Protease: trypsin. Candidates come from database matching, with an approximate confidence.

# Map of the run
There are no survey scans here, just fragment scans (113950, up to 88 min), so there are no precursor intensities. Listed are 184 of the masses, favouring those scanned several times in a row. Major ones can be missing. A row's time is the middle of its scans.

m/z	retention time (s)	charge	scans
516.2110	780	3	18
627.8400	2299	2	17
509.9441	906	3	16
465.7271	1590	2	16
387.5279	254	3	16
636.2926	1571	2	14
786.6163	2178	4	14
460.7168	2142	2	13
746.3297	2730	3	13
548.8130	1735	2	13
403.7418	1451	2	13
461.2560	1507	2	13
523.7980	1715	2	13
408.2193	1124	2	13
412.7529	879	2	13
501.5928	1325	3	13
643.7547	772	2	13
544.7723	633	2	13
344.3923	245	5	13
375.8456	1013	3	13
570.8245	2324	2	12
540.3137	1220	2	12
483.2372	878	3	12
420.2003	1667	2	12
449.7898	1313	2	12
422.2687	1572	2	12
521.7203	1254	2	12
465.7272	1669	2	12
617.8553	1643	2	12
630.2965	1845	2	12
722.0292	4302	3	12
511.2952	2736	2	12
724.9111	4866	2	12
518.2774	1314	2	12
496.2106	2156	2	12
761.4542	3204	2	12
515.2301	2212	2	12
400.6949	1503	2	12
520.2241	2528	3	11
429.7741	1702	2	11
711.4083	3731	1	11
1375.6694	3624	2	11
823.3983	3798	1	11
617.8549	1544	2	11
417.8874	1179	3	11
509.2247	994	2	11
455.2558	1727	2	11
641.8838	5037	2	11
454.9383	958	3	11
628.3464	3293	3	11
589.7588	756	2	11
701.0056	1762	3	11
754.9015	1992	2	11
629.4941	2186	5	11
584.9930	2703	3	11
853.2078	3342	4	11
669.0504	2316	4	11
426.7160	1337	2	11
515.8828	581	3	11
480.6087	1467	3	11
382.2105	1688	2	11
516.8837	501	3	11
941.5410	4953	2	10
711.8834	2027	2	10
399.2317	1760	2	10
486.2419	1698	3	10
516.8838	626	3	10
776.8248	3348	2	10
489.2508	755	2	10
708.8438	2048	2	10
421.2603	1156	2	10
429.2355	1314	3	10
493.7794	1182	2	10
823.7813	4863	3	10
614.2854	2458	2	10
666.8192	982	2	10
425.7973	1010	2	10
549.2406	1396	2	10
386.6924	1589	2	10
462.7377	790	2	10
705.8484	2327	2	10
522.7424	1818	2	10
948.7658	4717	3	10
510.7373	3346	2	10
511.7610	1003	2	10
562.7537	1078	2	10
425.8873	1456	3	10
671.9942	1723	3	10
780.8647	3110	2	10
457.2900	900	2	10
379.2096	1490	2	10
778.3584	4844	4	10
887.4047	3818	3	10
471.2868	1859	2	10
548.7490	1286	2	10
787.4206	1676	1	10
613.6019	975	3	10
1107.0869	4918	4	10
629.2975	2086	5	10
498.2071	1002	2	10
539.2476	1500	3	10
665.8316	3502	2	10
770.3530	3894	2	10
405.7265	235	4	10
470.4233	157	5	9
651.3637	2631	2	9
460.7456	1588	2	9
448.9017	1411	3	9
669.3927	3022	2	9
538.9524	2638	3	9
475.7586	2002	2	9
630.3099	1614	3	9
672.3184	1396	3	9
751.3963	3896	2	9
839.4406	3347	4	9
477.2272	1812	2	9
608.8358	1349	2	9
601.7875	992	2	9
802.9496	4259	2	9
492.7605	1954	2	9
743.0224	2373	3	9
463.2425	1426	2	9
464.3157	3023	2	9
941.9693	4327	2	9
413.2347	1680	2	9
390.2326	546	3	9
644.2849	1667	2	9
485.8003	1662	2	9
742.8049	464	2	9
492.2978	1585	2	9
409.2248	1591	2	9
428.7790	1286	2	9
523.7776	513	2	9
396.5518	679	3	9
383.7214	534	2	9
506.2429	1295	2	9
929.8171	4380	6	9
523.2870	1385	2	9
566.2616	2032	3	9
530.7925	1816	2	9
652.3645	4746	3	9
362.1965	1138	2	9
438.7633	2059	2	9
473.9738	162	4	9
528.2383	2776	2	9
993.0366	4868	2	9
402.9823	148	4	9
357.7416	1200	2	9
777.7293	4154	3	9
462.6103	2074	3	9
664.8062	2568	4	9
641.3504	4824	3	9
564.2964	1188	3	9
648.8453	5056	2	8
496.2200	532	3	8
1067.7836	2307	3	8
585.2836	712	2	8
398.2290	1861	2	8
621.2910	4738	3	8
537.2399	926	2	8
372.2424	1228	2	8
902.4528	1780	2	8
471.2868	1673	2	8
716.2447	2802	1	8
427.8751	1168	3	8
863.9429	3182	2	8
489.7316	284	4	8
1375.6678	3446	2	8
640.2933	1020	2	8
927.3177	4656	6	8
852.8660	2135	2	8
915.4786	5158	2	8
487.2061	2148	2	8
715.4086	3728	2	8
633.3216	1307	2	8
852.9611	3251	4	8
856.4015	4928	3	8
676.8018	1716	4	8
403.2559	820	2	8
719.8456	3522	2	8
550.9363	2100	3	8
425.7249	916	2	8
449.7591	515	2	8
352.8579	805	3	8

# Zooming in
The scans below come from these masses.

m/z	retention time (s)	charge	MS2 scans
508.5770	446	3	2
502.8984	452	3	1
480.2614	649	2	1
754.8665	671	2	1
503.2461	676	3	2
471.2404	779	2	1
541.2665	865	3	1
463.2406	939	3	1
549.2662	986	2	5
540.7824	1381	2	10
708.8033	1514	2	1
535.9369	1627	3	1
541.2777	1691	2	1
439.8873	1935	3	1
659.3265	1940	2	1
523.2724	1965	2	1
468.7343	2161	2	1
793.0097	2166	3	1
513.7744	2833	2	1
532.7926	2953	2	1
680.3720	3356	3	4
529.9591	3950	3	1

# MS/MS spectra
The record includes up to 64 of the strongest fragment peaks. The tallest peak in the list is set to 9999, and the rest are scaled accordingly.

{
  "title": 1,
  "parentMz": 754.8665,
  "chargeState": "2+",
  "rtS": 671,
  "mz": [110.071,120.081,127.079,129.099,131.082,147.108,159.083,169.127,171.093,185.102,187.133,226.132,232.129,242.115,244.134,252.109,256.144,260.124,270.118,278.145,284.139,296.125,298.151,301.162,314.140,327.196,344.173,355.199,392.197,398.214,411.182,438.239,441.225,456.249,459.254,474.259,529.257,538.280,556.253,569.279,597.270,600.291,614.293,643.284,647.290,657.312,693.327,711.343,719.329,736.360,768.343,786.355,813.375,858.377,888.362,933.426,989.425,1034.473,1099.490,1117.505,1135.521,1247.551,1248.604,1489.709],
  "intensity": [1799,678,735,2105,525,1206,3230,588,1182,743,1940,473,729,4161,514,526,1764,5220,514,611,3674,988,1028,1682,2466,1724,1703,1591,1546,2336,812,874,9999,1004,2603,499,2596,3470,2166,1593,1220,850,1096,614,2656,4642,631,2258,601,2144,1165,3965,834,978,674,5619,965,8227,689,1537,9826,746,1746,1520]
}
Top candidate: TGTLTTFEGAHNMK at M+1
Certainty: 99%
Annotated peaks:
* 110.071 = immonium H
* 120.081 = immonium F
* 131.082 = a2
* 232.129 = a3
* 242.115 = b3-18
* 252.109 = internal HN
* 260.124 = b3
* 355.199 = b4-18
* 392.197 = y3
* 456.249 = b5-18
* 474.259 = b5
* 529.257 = y4
* 600.291 = y5
* 657.312 = y6
* 768.343 = y7-18
* 786.355 = y7
* 933.426 = y8
* 1034.473 = y9
* 1117.505 = y10-18
* 1135.521 = y10
* 1248.604 = y11

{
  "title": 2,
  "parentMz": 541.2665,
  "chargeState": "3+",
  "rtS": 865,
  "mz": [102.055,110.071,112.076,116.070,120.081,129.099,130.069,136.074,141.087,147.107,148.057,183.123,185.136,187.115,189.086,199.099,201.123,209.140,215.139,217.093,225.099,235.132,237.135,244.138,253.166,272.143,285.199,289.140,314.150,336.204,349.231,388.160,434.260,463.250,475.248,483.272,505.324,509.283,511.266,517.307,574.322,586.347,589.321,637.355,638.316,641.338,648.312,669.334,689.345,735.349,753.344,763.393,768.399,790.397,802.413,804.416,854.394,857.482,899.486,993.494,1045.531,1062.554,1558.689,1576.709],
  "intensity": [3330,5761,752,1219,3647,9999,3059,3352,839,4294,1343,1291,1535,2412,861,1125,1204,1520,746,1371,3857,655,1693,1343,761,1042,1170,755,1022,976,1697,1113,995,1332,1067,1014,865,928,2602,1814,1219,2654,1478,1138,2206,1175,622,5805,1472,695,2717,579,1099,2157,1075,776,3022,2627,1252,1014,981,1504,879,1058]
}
Top candidate: HVVFGEVTDGM(ox)STVK
Certainty: 99%
Annotated peaks:
* 102.055 = immonium E
* 110.071 = immonium H
* 120.081 = immonium F
* 209.140 = a2
* 237.135 = b2
* 336.204 = b3
* 434.260 = y4
* 483.272 = b4
* 574.322 = y6-64
* 638.316 = y6
* 641.338 = a6
* 669.334 = b6
* 689.345 = y7-64
* 753.344 = y7
* 768.399 = b7
* 790.397 = y8-64
* 854.394 = y8

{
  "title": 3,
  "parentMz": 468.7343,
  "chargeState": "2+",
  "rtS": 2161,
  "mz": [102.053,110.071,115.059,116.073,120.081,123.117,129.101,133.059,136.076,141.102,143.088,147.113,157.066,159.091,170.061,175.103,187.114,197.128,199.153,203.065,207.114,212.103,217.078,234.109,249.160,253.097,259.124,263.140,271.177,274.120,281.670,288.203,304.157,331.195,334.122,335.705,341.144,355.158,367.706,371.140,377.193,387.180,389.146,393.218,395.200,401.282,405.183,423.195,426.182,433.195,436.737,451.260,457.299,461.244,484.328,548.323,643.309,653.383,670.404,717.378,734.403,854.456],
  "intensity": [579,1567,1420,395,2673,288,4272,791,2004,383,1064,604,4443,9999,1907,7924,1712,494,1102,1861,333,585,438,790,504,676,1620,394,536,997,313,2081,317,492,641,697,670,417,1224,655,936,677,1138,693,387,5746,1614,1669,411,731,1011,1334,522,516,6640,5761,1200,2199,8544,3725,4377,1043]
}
Top candidate: SDWM(ox)LLR
Certainty: 65%
Competing matches: SDWM(ox)LIR [30%]
Mass alone cannot separate the I and L versions.
Annotated peaks, taking the likeliest candidate:
* 159.091 = immonium W
* 203.065 = b2
* 271.177 = y2-17
* 288.203 = y2
* 335.705 = y5-64^2
* 367.706 = y5^2
* 371.140 = b3-18
* 389.146 = b3
* 436.737 = prec-64^2
* 484.328 = y4-64
* 548.323 = y4
* 670.404 = y5-64
* 717.378 = y5-17
* 734.403 = y5

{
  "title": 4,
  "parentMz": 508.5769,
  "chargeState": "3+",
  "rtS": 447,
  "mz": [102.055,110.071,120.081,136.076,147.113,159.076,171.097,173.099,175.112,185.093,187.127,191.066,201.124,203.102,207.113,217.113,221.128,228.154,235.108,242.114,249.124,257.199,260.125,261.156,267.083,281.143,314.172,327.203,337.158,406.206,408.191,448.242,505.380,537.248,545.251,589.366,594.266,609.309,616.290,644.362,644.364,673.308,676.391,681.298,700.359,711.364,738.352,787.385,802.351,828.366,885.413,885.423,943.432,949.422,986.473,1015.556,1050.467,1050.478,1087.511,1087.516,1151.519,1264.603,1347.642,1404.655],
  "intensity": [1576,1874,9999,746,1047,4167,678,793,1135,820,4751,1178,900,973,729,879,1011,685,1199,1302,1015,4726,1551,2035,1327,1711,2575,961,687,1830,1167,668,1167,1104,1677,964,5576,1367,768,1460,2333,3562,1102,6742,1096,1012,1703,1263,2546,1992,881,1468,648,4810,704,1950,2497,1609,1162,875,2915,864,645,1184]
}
Top candidate: TGTLTTFEGAHNM(ox)K
Certainty: 99%
Annotated peaks:
* 102.055 = immonium E
* 110.071 = immonium H
* 120.081 = immonium F
* 147.113 = y1
* 159.076 = b2
* 242.114 = b3-18
* 260.125 = b3
* 337.158 = y6^2
* 408.191 = y3
* 545.251 = y4
* 609.309 = y6-64
* 616.290 = y5
* 673.308 = y6
* 738.352 = y7-64
* 802.351 = y7
* 885.423 = y8-64
* 949.422 = y8
* 986.473 = y9-64
* 1050.467 = y9
* 1087.516 = y10-64
* 1151.519 = y10
* 1264.603 = y11
* 1347.642 = y12-18
* 1404.655 = y13-18
Likely interfering peptide: ADFSGMSSGR/2 at m/z 507.72, with y4 406.206, y5 537.248, y6 594.266, y7 681.298, y8 828.366

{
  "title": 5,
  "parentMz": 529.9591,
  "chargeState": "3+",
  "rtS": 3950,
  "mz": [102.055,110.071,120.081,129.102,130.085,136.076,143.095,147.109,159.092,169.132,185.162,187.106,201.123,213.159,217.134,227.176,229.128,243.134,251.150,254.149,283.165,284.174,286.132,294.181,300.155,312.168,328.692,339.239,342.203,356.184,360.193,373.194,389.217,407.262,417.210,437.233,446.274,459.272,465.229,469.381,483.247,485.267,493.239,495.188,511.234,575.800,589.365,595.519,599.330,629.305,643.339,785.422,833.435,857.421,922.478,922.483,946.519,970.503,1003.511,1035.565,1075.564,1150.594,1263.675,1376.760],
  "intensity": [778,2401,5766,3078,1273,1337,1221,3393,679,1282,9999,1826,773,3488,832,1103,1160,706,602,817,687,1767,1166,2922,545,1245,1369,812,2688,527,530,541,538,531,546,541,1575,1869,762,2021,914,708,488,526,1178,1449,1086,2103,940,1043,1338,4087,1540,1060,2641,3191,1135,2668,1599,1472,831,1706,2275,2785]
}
Top candidate: IADVLELSFAMIHK at M+1
Certainty: 90%
Annotated peaks:
* 102.055 = immonium E
* 110.071 = immonium H
* 120.081 = immonium F
* 129.102 = y1-18
* 130.085 = y1-17
* 284.174 = y2
* 300.155 = b3
* 599.330 = y5
* 833.435 = y7
* 946.519 = y8
* 1075.564 = y9

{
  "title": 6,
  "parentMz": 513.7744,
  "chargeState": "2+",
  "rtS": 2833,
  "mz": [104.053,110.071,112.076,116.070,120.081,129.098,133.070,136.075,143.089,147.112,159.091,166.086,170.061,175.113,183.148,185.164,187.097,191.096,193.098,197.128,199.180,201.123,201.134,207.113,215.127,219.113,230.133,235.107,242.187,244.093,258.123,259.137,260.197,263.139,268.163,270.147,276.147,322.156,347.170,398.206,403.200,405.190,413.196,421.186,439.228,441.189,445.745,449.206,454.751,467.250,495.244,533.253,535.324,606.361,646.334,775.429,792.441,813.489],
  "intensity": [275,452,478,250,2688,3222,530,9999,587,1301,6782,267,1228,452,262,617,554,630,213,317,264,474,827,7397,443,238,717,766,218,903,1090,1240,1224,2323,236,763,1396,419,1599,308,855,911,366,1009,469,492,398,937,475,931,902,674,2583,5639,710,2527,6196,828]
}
Top candidate: AYWAFQLK
Certainty: 95%
Annotated peaks:
* 120.081 = immonium F
* 136.075 = immonium Y
* 147.112 = y1
* 159.091 = immonium W
* 207.113 = a2
* 219.113 = internal AF
* 235.107 = b2
* 242.187 = y2-18
* 258.123 = internal WA
* 260.197 = y2
* 268.163 = y4^2
* 347.170 = internal AFQ
* 405.190 = internal WAF
* 421.186 = b3
* 533.253 = internal WAFQ
* 535.324 = y4
* 606.361 = y5
* 792.441 = y6

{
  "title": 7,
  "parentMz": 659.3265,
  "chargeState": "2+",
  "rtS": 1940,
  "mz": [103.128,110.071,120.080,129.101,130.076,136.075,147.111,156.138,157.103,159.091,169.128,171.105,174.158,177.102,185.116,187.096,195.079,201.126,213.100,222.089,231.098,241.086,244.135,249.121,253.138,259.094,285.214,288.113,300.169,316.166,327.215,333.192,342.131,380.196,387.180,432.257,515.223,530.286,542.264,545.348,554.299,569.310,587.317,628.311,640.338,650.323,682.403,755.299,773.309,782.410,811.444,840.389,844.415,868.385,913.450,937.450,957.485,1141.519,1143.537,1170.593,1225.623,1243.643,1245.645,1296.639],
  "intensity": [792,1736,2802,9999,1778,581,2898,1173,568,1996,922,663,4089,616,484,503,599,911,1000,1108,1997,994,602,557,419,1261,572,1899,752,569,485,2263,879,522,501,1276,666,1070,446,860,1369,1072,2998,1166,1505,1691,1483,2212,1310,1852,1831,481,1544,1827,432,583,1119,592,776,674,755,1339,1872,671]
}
Top candidate: EETFEHIVWK
Certainty: 99%
Annotated peaks:
* 110.071 = immonium H
* 120.080 = immonium F
* 129.101 = y1-18
* 147.111 = y1
* 159.091 = immonium W
* 231.098 = a2
* 241.086 = b2-18
* 259.094 = b2
* 316.166 = y2-17
* 333.192 = y2
* 342.131 = b3-18
* 380.196 = internal EHI
* 432.257 = y3
* 515.223 = internal TFEH
* 530.286 = y8^2
* 545.348 = y4
* 650.323 = prec-18^2
* 682.403 = y5
* 755.299 = b6-18
* 773.309 = b6
* 811.444 = y6
* 868.385 = b7-18
* 1170.593 = y9-18

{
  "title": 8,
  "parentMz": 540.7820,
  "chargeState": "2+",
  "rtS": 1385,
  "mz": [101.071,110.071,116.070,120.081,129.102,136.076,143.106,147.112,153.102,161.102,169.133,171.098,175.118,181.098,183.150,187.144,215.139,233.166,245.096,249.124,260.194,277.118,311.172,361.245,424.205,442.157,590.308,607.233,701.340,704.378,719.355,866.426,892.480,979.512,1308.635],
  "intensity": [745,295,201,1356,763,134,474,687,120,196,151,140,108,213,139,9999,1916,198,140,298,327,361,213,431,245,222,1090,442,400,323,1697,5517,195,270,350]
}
Top candidate: TLFENDTIK
Certainty: 99%
Annotated peaks:
* 120.081 = immonium F
* 129.102 = y1-18
* 147.112 = y1
* 187.144 = a2
* 215.139 = b2
* 249.124 = internal FE-28
* 260.194 = y2
* 277.118 = internal FE
* 361.245 = y3
* 590.308 = y5
* 701.340 = y6-18
* 719.355 = y6
* 866.426 = y7
* 979.512 = y8

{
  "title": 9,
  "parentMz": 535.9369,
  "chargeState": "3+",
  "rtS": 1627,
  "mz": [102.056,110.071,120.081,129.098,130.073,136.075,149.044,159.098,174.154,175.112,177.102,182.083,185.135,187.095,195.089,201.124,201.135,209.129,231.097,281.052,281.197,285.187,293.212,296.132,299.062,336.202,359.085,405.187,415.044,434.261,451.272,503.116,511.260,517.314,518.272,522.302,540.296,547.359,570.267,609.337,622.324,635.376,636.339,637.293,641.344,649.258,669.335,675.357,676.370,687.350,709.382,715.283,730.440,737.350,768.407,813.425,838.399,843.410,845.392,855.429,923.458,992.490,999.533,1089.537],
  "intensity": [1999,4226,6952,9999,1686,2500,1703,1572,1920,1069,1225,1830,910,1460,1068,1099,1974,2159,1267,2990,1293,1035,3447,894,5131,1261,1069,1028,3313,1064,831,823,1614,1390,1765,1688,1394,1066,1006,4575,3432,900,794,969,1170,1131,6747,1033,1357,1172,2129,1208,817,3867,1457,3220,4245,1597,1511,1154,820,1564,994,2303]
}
Against scan 2, the neutral mass is about 15.99 Da lighter. Shared peaks include scan 2's b3, b6, b7 and y4. Moved by the same mass: that scan's y6 to 622.324, y7 to 737.350, y8 to 838.399.
Top candidate: HVVFGEVTDGMSTVK
Certainty: 99%
Annotated peaks:
* 102.056 = immonium E
* 110.071 = immonium H
* 120.081 = immonium F
* 336.202 = b3
* 434.261 = y4
* 540.296 = b5
* 622.324 = y6
* 641.344 = a6
* 669.335 = b6
* 737.350 = y7
* 768.407 = b7
* 838.399 = y8

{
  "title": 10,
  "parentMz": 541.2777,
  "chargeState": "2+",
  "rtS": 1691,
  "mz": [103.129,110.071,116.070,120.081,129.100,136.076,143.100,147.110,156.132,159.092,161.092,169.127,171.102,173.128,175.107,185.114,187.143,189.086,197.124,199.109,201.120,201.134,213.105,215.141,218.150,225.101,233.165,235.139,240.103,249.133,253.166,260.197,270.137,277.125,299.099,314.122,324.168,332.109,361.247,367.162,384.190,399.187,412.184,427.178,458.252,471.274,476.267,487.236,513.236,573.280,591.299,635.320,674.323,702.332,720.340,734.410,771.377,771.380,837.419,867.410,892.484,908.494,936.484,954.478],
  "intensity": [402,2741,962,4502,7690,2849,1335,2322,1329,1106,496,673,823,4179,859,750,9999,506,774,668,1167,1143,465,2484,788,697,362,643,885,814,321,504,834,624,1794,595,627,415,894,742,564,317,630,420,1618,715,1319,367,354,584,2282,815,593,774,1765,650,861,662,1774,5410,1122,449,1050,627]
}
Relative to scan 8, the neutral mass is about 0.99 Da heavier. The peaks in common include scan 8's b2, y2 and y3. Shifted by that mass: scan 8's y5 to 591.299, y6 to 720.340, y7 to 867.410.
Top candidate: TLFEN(deam)DTIK
Certainty: 90%
Annotated peaks:
* 120.081 = immonium F
* 187.143 = a2
* 215.141 = b2
* 260.197 = y2
* 332.109 = internal N(deam)DT
* 361.247 = y3
* 476.267 = y4
* 573.280 = y5-18
* 591.299 = y5
* 702.332 = y6-18
* 720.340 = y6
* 867.410 = y7

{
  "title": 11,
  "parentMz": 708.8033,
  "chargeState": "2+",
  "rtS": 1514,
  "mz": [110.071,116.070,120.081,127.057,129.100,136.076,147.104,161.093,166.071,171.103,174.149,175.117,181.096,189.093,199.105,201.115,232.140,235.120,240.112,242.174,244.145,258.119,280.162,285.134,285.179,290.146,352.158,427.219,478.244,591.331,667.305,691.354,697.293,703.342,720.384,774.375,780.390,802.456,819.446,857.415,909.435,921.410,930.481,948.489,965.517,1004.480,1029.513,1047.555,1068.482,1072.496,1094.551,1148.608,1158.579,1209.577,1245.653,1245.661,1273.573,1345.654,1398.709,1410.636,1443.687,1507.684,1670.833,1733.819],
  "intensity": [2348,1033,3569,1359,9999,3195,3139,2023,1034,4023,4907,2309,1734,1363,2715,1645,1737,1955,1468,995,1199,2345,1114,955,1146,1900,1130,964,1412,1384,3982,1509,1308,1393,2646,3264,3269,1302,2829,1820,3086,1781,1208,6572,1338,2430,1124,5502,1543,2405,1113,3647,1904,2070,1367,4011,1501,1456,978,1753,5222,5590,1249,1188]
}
Top candidate: GGN(deam)DYEIYVDDR
Certainty: 70%
Competing matches: GGNDYEIYVDDR at M+1 [10%]
Deamidation and a 13C precursor both add about 1 Da.
Annotated peaks, taking the likeliest candidate:
* 136.076 = immonium Y
* 175.117 = y1
* 290.146 = y2
* 667.305 = y5
* 780.390 = y6
* 909.435 = y7
* 1072.496 = y8

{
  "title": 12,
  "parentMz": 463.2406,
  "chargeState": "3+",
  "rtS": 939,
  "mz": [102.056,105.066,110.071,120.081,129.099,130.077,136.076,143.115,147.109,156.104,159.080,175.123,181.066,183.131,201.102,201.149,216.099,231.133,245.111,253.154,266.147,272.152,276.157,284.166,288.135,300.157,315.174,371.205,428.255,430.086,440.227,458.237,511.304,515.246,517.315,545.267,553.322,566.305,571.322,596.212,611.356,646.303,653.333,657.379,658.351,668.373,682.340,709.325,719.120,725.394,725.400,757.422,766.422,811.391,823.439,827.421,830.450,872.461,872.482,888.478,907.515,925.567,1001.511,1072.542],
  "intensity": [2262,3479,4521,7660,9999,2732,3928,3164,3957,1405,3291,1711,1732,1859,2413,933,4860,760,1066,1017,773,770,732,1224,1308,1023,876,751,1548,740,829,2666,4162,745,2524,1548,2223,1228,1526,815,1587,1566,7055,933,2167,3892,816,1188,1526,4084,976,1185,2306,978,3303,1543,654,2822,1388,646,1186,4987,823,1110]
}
Top candidate: no peptide assigned

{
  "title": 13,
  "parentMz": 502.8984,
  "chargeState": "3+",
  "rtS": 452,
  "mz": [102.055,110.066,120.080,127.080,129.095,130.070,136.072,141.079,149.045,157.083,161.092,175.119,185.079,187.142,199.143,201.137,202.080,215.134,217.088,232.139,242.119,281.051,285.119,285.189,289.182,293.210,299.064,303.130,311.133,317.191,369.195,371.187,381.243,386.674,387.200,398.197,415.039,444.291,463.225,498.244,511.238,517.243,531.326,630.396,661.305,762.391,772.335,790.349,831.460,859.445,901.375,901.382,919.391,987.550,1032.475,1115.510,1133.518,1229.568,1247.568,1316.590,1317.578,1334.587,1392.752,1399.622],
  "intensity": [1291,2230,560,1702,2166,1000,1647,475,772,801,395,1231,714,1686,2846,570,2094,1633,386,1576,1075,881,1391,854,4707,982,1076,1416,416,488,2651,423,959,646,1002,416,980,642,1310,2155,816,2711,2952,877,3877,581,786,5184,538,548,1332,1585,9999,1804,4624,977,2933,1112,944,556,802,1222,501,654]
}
Top candidate: ATSNTLEEYEHGR
Certainty: 99%
Annotated peaks:
* 102.055 = immonium E
* 175.119 = y1
* 202.080 = internal SN
* 232.139 = y2
* 285.119 = internal TSN-18
* 303.130 = internal TSN
* 369.195 = y3
* 386.674 = y6-18^2
* 498.244 = y4
* 661.305 = y5
* 772.335 = y6-18
* 790.349 = y6
* 901.382 = y7-18
* 919.391 = y7
* 1032.475 = y8
* 1115.510 = y9-18
* 1133.518 = y9
* 1229.568 = y10-18
* 1247.568 = y10
* 1316.590 = y11-18
* 1317.578 = y11-17
* 1334.587 = y11

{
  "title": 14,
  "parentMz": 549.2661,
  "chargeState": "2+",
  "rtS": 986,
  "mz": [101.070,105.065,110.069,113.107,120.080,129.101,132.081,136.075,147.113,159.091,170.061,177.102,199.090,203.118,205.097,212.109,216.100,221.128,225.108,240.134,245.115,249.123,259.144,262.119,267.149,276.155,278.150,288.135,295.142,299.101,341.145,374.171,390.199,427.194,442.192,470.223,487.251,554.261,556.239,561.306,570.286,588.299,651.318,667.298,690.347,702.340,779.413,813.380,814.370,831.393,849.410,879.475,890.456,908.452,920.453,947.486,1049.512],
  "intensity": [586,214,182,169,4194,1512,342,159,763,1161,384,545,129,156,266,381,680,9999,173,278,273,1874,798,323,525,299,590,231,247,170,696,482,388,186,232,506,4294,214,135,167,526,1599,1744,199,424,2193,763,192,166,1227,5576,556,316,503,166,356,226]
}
Top candidate: TFFNTPNEK
Certainty: 99%
Annotated peaks:
* 120.080 = immonium F
* 129.101 = y1-18
* 147.113 = y1
* 221.128 = a2
* 249.123 = b2
* 262.119 = internal FN
* 267.149 = internal FF-28
* 276.155 = y2
* 295.142 = internal FF
* 341.145 = internal PNE
* 390.199 = y3
* 427.194 = internal NTPN
* 442.192 = internal TPNE
* 470.223 = y4-17
* 487.251 = y4
* 570.286 = y5-18
* 588.299 = y5
* 702.340 = y6
* 831.393 = y7-18
* 849.410 = y7

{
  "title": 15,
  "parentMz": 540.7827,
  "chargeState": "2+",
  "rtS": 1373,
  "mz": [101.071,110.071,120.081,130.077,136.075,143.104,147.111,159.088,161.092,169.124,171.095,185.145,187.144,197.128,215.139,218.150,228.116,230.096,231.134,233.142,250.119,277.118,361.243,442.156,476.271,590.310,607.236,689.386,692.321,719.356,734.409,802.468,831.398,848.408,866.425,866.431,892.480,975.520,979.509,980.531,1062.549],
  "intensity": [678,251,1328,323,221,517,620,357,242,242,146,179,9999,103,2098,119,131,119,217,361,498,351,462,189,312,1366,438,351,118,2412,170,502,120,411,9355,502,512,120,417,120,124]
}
Same precursor as scan 8 and at about the same time. The peaks in common include scan 8's b2, y1, y3, y5, y6, y7 and y8.
Top candidate: TLFENDTIK
Certainty: 99%
Annotated peaks:
* 120.081 = immonium F
* 147.111 = y1
* 187.144 = a2
* 197.128 = b2-18
* 215.139 = b2
* 277.118 = internal FE
* 361.243 = y3
* 476.271 = y4
* 590.310 = y5
* 719.356 = y6
* 848.408 = y7-18
* 866.425 = y7
* 979.509 = y8

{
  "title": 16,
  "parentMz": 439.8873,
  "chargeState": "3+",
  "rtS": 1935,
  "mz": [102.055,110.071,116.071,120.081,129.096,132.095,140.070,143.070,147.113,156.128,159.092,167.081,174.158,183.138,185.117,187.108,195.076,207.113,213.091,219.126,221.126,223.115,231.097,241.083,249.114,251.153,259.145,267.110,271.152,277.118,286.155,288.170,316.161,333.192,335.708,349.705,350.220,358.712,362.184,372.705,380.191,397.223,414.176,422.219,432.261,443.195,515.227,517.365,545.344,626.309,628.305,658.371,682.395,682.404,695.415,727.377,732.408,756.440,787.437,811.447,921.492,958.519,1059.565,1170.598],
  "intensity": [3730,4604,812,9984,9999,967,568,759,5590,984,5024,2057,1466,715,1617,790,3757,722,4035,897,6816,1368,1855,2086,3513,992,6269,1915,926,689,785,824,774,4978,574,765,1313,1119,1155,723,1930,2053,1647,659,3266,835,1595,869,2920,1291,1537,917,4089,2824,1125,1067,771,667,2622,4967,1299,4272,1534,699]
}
Same neutral mass as scan 7, in a different charge state and at about the same time. The peaks in common include scan 7's y1, y2, y3, y4, y5 and y6.
Top candidate: EETFEHIVWK
Certainty: 99%
Annotated peaks:
* 102.055 = a1
* 110.071 = immonium H
* 120.081 = immonium F
* 147.113 = y1
* 159.092 = immonium W
* 231.097 = a2
* 241.083 = b2-18
* 267.110 = internal EH
* 277.118 = internal FE
* 286.155 = internal VW
* 333.192 = y2
* 350.220 = internal HIV
* 362.184 = internal EHI-18
* 380.191 = internal EHI
* 397.223 = y6-18^2
* 414.176 = internal FEH
* 432.261 = y3
* 515.227 = internal TFEH
* 545.344 = y4
* 682.404 = y5
* 811.447 = y6
* 958.519 = y7
* 1059.565 = y8
* 1170.598 = y9-18

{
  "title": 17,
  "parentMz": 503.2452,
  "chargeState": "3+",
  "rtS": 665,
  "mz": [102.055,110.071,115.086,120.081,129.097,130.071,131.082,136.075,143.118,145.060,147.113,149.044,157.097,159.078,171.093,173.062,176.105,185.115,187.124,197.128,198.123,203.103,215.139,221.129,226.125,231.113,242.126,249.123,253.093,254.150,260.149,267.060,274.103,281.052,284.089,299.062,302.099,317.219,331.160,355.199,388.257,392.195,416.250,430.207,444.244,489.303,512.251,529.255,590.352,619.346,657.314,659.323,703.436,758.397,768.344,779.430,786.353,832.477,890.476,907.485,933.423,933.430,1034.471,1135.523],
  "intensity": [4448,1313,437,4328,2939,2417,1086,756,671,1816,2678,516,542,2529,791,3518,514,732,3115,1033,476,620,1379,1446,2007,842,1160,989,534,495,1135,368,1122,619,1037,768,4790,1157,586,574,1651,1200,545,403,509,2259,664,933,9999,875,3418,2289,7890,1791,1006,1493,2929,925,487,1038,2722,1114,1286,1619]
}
Relative to scan 4, this peptide measures about 16.00 Da lighter. Shared peaks include scan 4's b2 and y1. Moved by the same mass: scan 4's y3 to 392.195, y4 to 529.255, y6 to 657.314, y7 to 786.353, y8 to 933.423.
Top candidate: TGTLTTFEGAHNMK
Certainty: 99%
Annotated peaks:
* 102.055 = immonium E
* 110.071 = immonium H
* 120.081 = immonium F
* 131.082 = a2
* 147.113 = y1
* 159.078 = b2
* 355.199 = b4-18
* 392.195 = y3
* 529.255 = y4
* 657.314 = y6
* 768.344 = y7-18
* 786.353 = y7
* 933.423 = y8
* 1034.471 = y9
* 1135.523 = y10

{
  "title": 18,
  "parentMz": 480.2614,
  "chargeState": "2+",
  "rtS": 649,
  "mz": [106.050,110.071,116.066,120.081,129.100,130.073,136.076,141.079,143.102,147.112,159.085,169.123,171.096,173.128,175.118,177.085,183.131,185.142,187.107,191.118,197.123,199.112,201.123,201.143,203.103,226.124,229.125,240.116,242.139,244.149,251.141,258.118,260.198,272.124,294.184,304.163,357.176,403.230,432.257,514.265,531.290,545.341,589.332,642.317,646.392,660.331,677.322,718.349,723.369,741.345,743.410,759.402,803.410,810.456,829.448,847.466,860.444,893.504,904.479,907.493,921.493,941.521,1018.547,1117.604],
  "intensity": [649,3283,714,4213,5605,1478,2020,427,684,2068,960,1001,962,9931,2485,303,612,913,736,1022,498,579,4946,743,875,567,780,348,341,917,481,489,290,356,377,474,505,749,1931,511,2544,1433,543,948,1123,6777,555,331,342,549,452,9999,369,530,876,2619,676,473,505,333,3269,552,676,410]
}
Top candidate: SLVEQVER
Certainty: 99%
Annotated peaks:
* 173.128 = a2
* 175.118 = y1
* 201.123 = b2
* 304.163 = y2
* 357.176 = internal VEQ
* 403.230 = y3
* 514.265 = y4-17
* 531.290 = y4
* 642.317 = y5-18
* 660.331 = y5
* 759.402 = y6

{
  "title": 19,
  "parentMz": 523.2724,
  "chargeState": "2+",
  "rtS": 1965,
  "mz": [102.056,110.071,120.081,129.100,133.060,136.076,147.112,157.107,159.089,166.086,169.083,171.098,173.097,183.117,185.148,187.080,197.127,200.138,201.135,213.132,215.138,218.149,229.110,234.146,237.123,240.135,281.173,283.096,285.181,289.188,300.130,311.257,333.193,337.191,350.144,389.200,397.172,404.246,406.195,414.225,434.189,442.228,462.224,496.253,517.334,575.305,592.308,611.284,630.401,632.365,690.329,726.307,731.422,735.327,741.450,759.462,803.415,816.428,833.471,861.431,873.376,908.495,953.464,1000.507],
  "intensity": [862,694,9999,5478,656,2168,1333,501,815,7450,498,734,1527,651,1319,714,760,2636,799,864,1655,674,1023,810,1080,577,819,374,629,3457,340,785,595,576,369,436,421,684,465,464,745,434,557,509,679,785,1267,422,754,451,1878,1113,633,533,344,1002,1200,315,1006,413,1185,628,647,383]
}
Top candidate: ELLDLDEAK
Certainty: 90%
Annotated peaks:
* 102.056 = a1
* 129.100 = y1-18
* 147.112 = y1
* 200.138 = y2-18
* 215.138 = a2
* 218.149 = y2
* 462.224 = y4
* 575.305 = y5
* 690.329 = y6
* 803.415 = y7

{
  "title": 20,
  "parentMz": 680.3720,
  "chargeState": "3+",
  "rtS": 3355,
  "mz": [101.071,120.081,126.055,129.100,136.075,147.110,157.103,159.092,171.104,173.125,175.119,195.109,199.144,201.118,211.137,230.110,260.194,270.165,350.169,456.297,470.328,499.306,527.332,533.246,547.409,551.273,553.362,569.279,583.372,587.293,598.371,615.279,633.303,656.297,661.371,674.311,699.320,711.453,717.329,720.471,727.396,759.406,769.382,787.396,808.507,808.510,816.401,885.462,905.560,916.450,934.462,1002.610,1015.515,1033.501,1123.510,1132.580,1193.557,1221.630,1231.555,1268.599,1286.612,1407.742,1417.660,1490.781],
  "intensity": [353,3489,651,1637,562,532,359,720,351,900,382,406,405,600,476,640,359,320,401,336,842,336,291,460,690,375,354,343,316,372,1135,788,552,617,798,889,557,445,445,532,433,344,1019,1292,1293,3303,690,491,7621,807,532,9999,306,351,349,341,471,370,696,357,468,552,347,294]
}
Top candidate: no reliable match
A peptide near this m/z would explain some peaks: QTGATASGIFVPPPIAAPAIR/3 at m/z 679.05, with y1 175.119, y5 527.332, y6 598.371, b8 674.311, y7 711.453, b9 787.396, y8 808.507, y9 905.560, b10 934.462, y10 1002.610

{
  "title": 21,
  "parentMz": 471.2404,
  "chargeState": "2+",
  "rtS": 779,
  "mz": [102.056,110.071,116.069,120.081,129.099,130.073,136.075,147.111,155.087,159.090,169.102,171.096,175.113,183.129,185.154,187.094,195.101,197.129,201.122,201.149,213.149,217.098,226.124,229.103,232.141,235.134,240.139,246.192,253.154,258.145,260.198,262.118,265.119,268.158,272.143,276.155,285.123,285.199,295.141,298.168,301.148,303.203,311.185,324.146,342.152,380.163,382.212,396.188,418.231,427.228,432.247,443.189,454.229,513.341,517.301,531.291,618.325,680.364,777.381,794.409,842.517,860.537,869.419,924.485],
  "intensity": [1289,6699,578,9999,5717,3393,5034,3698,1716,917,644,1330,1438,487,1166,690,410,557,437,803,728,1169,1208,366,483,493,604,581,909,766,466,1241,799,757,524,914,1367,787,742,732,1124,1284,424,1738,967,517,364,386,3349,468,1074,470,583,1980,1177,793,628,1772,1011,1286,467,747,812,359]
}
Top candidate: FNYVN(deam)GVK
Certainty: 99%
Annotated peaks:
* 120.081 = immonium F
* 136.075 = immonium Y
* 147.111 = y1
* 262.118 = b2
* 303.203 = y3
* 418.231 = y4
* 517.301 = y5
* 680.364 = y6
* 777.381 = y7-17
* 794.409 = y7

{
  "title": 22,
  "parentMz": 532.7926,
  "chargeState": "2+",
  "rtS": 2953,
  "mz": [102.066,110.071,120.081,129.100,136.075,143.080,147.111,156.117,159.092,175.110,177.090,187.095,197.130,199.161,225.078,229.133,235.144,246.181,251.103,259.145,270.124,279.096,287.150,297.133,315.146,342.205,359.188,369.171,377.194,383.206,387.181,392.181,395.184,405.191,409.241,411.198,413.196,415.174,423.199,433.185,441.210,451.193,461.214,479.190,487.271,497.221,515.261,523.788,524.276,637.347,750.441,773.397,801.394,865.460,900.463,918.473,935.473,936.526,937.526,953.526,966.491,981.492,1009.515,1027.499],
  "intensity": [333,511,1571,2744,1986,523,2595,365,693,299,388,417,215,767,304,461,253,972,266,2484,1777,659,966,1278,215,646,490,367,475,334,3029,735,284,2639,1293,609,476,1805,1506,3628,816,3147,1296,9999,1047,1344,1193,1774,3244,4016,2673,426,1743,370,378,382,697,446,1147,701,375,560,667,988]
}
Top candidate: QWLIDYVK
Certainty: 99%
Annotated peaks:
* 136.075 = immonium Y
* 147.111 = y1
* 159.092 = immonium W
* 246.181 = y2
* 287.150 = a2
* 297.133 = b2-18
* 315.146 = b2
* 342.205 = internal LID
* 392.181 = internal IDY
* 409.241 = y3
* 411.198 = b3-17
* 523.788 = prec-18^2
* 524.276 = y4
* 637.347 = y5
* 750.441 = y6
* 801.394 = b6-18
* 900.463 = b7-18
* 918.473 = b7
* 936.526 = y7

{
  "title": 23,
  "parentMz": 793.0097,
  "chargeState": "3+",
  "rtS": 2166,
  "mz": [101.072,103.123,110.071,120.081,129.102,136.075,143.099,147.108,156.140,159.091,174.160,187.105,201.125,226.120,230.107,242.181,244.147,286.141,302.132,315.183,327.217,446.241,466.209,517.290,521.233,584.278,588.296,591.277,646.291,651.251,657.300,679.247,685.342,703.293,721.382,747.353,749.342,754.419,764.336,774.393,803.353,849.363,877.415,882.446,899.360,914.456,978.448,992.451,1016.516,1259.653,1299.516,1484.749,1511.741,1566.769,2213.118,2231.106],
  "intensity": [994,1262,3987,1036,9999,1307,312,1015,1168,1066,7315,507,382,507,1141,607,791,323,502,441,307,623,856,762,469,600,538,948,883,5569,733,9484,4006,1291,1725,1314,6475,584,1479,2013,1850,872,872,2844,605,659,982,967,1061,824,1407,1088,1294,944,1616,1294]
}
Top candidate: VGEDPSTYYGDDVTQPWGSM(ox)R at M+1
Certainty: 90%
Annotated peaks:
* 101.072 = immonium Q
* 129.102 = a2
* 136.075 = immonium Y
* 159.091 = immonium W
* 286.141 = b3
* 466.209 = y4
* 685.342 = y6-64
* 749.342 = y6
* 764.336 = y13^2
* 849.363 = b8
* 914.456 = y8-64
* 978.448 = y8
* 1299.516 = b12

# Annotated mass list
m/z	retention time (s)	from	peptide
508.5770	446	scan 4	TGTLTTFEGAHNM(ox)K
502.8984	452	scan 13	ATSNTLEEYEHGR
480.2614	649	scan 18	SLVEQVER
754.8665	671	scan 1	TGTLTTFEGAHNMK at M+1
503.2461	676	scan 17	TGTLTTFEGAHNMK
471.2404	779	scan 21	FNYVN(deam)GVK
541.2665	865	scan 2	HVVFGEVTDGM(ox)STVK
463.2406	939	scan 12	no label
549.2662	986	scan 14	TFFNTPNEK
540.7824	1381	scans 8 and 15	TLFENDTIK
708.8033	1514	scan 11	GGN(deam)DYEIYVDDR (uncertain)
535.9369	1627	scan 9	HVVFGEVTDGMSTVK
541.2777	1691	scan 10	TLFEN(deam)DTIK
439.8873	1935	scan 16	EETFEHIVWK
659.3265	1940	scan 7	EETFEHIVWK
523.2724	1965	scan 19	ELLDLDEAK
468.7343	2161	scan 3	SDWM(ox)LLR (I or L uncertain)
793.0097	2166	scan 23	VGEDPSTYYGDDVTQPWGSM(ox)R at M+1
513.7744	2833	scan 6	AYWAFQLK
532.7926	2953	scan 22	QWLIDYVK
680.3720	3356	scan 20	no label
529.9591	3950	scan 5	IADVLELSFAMIHK at M+1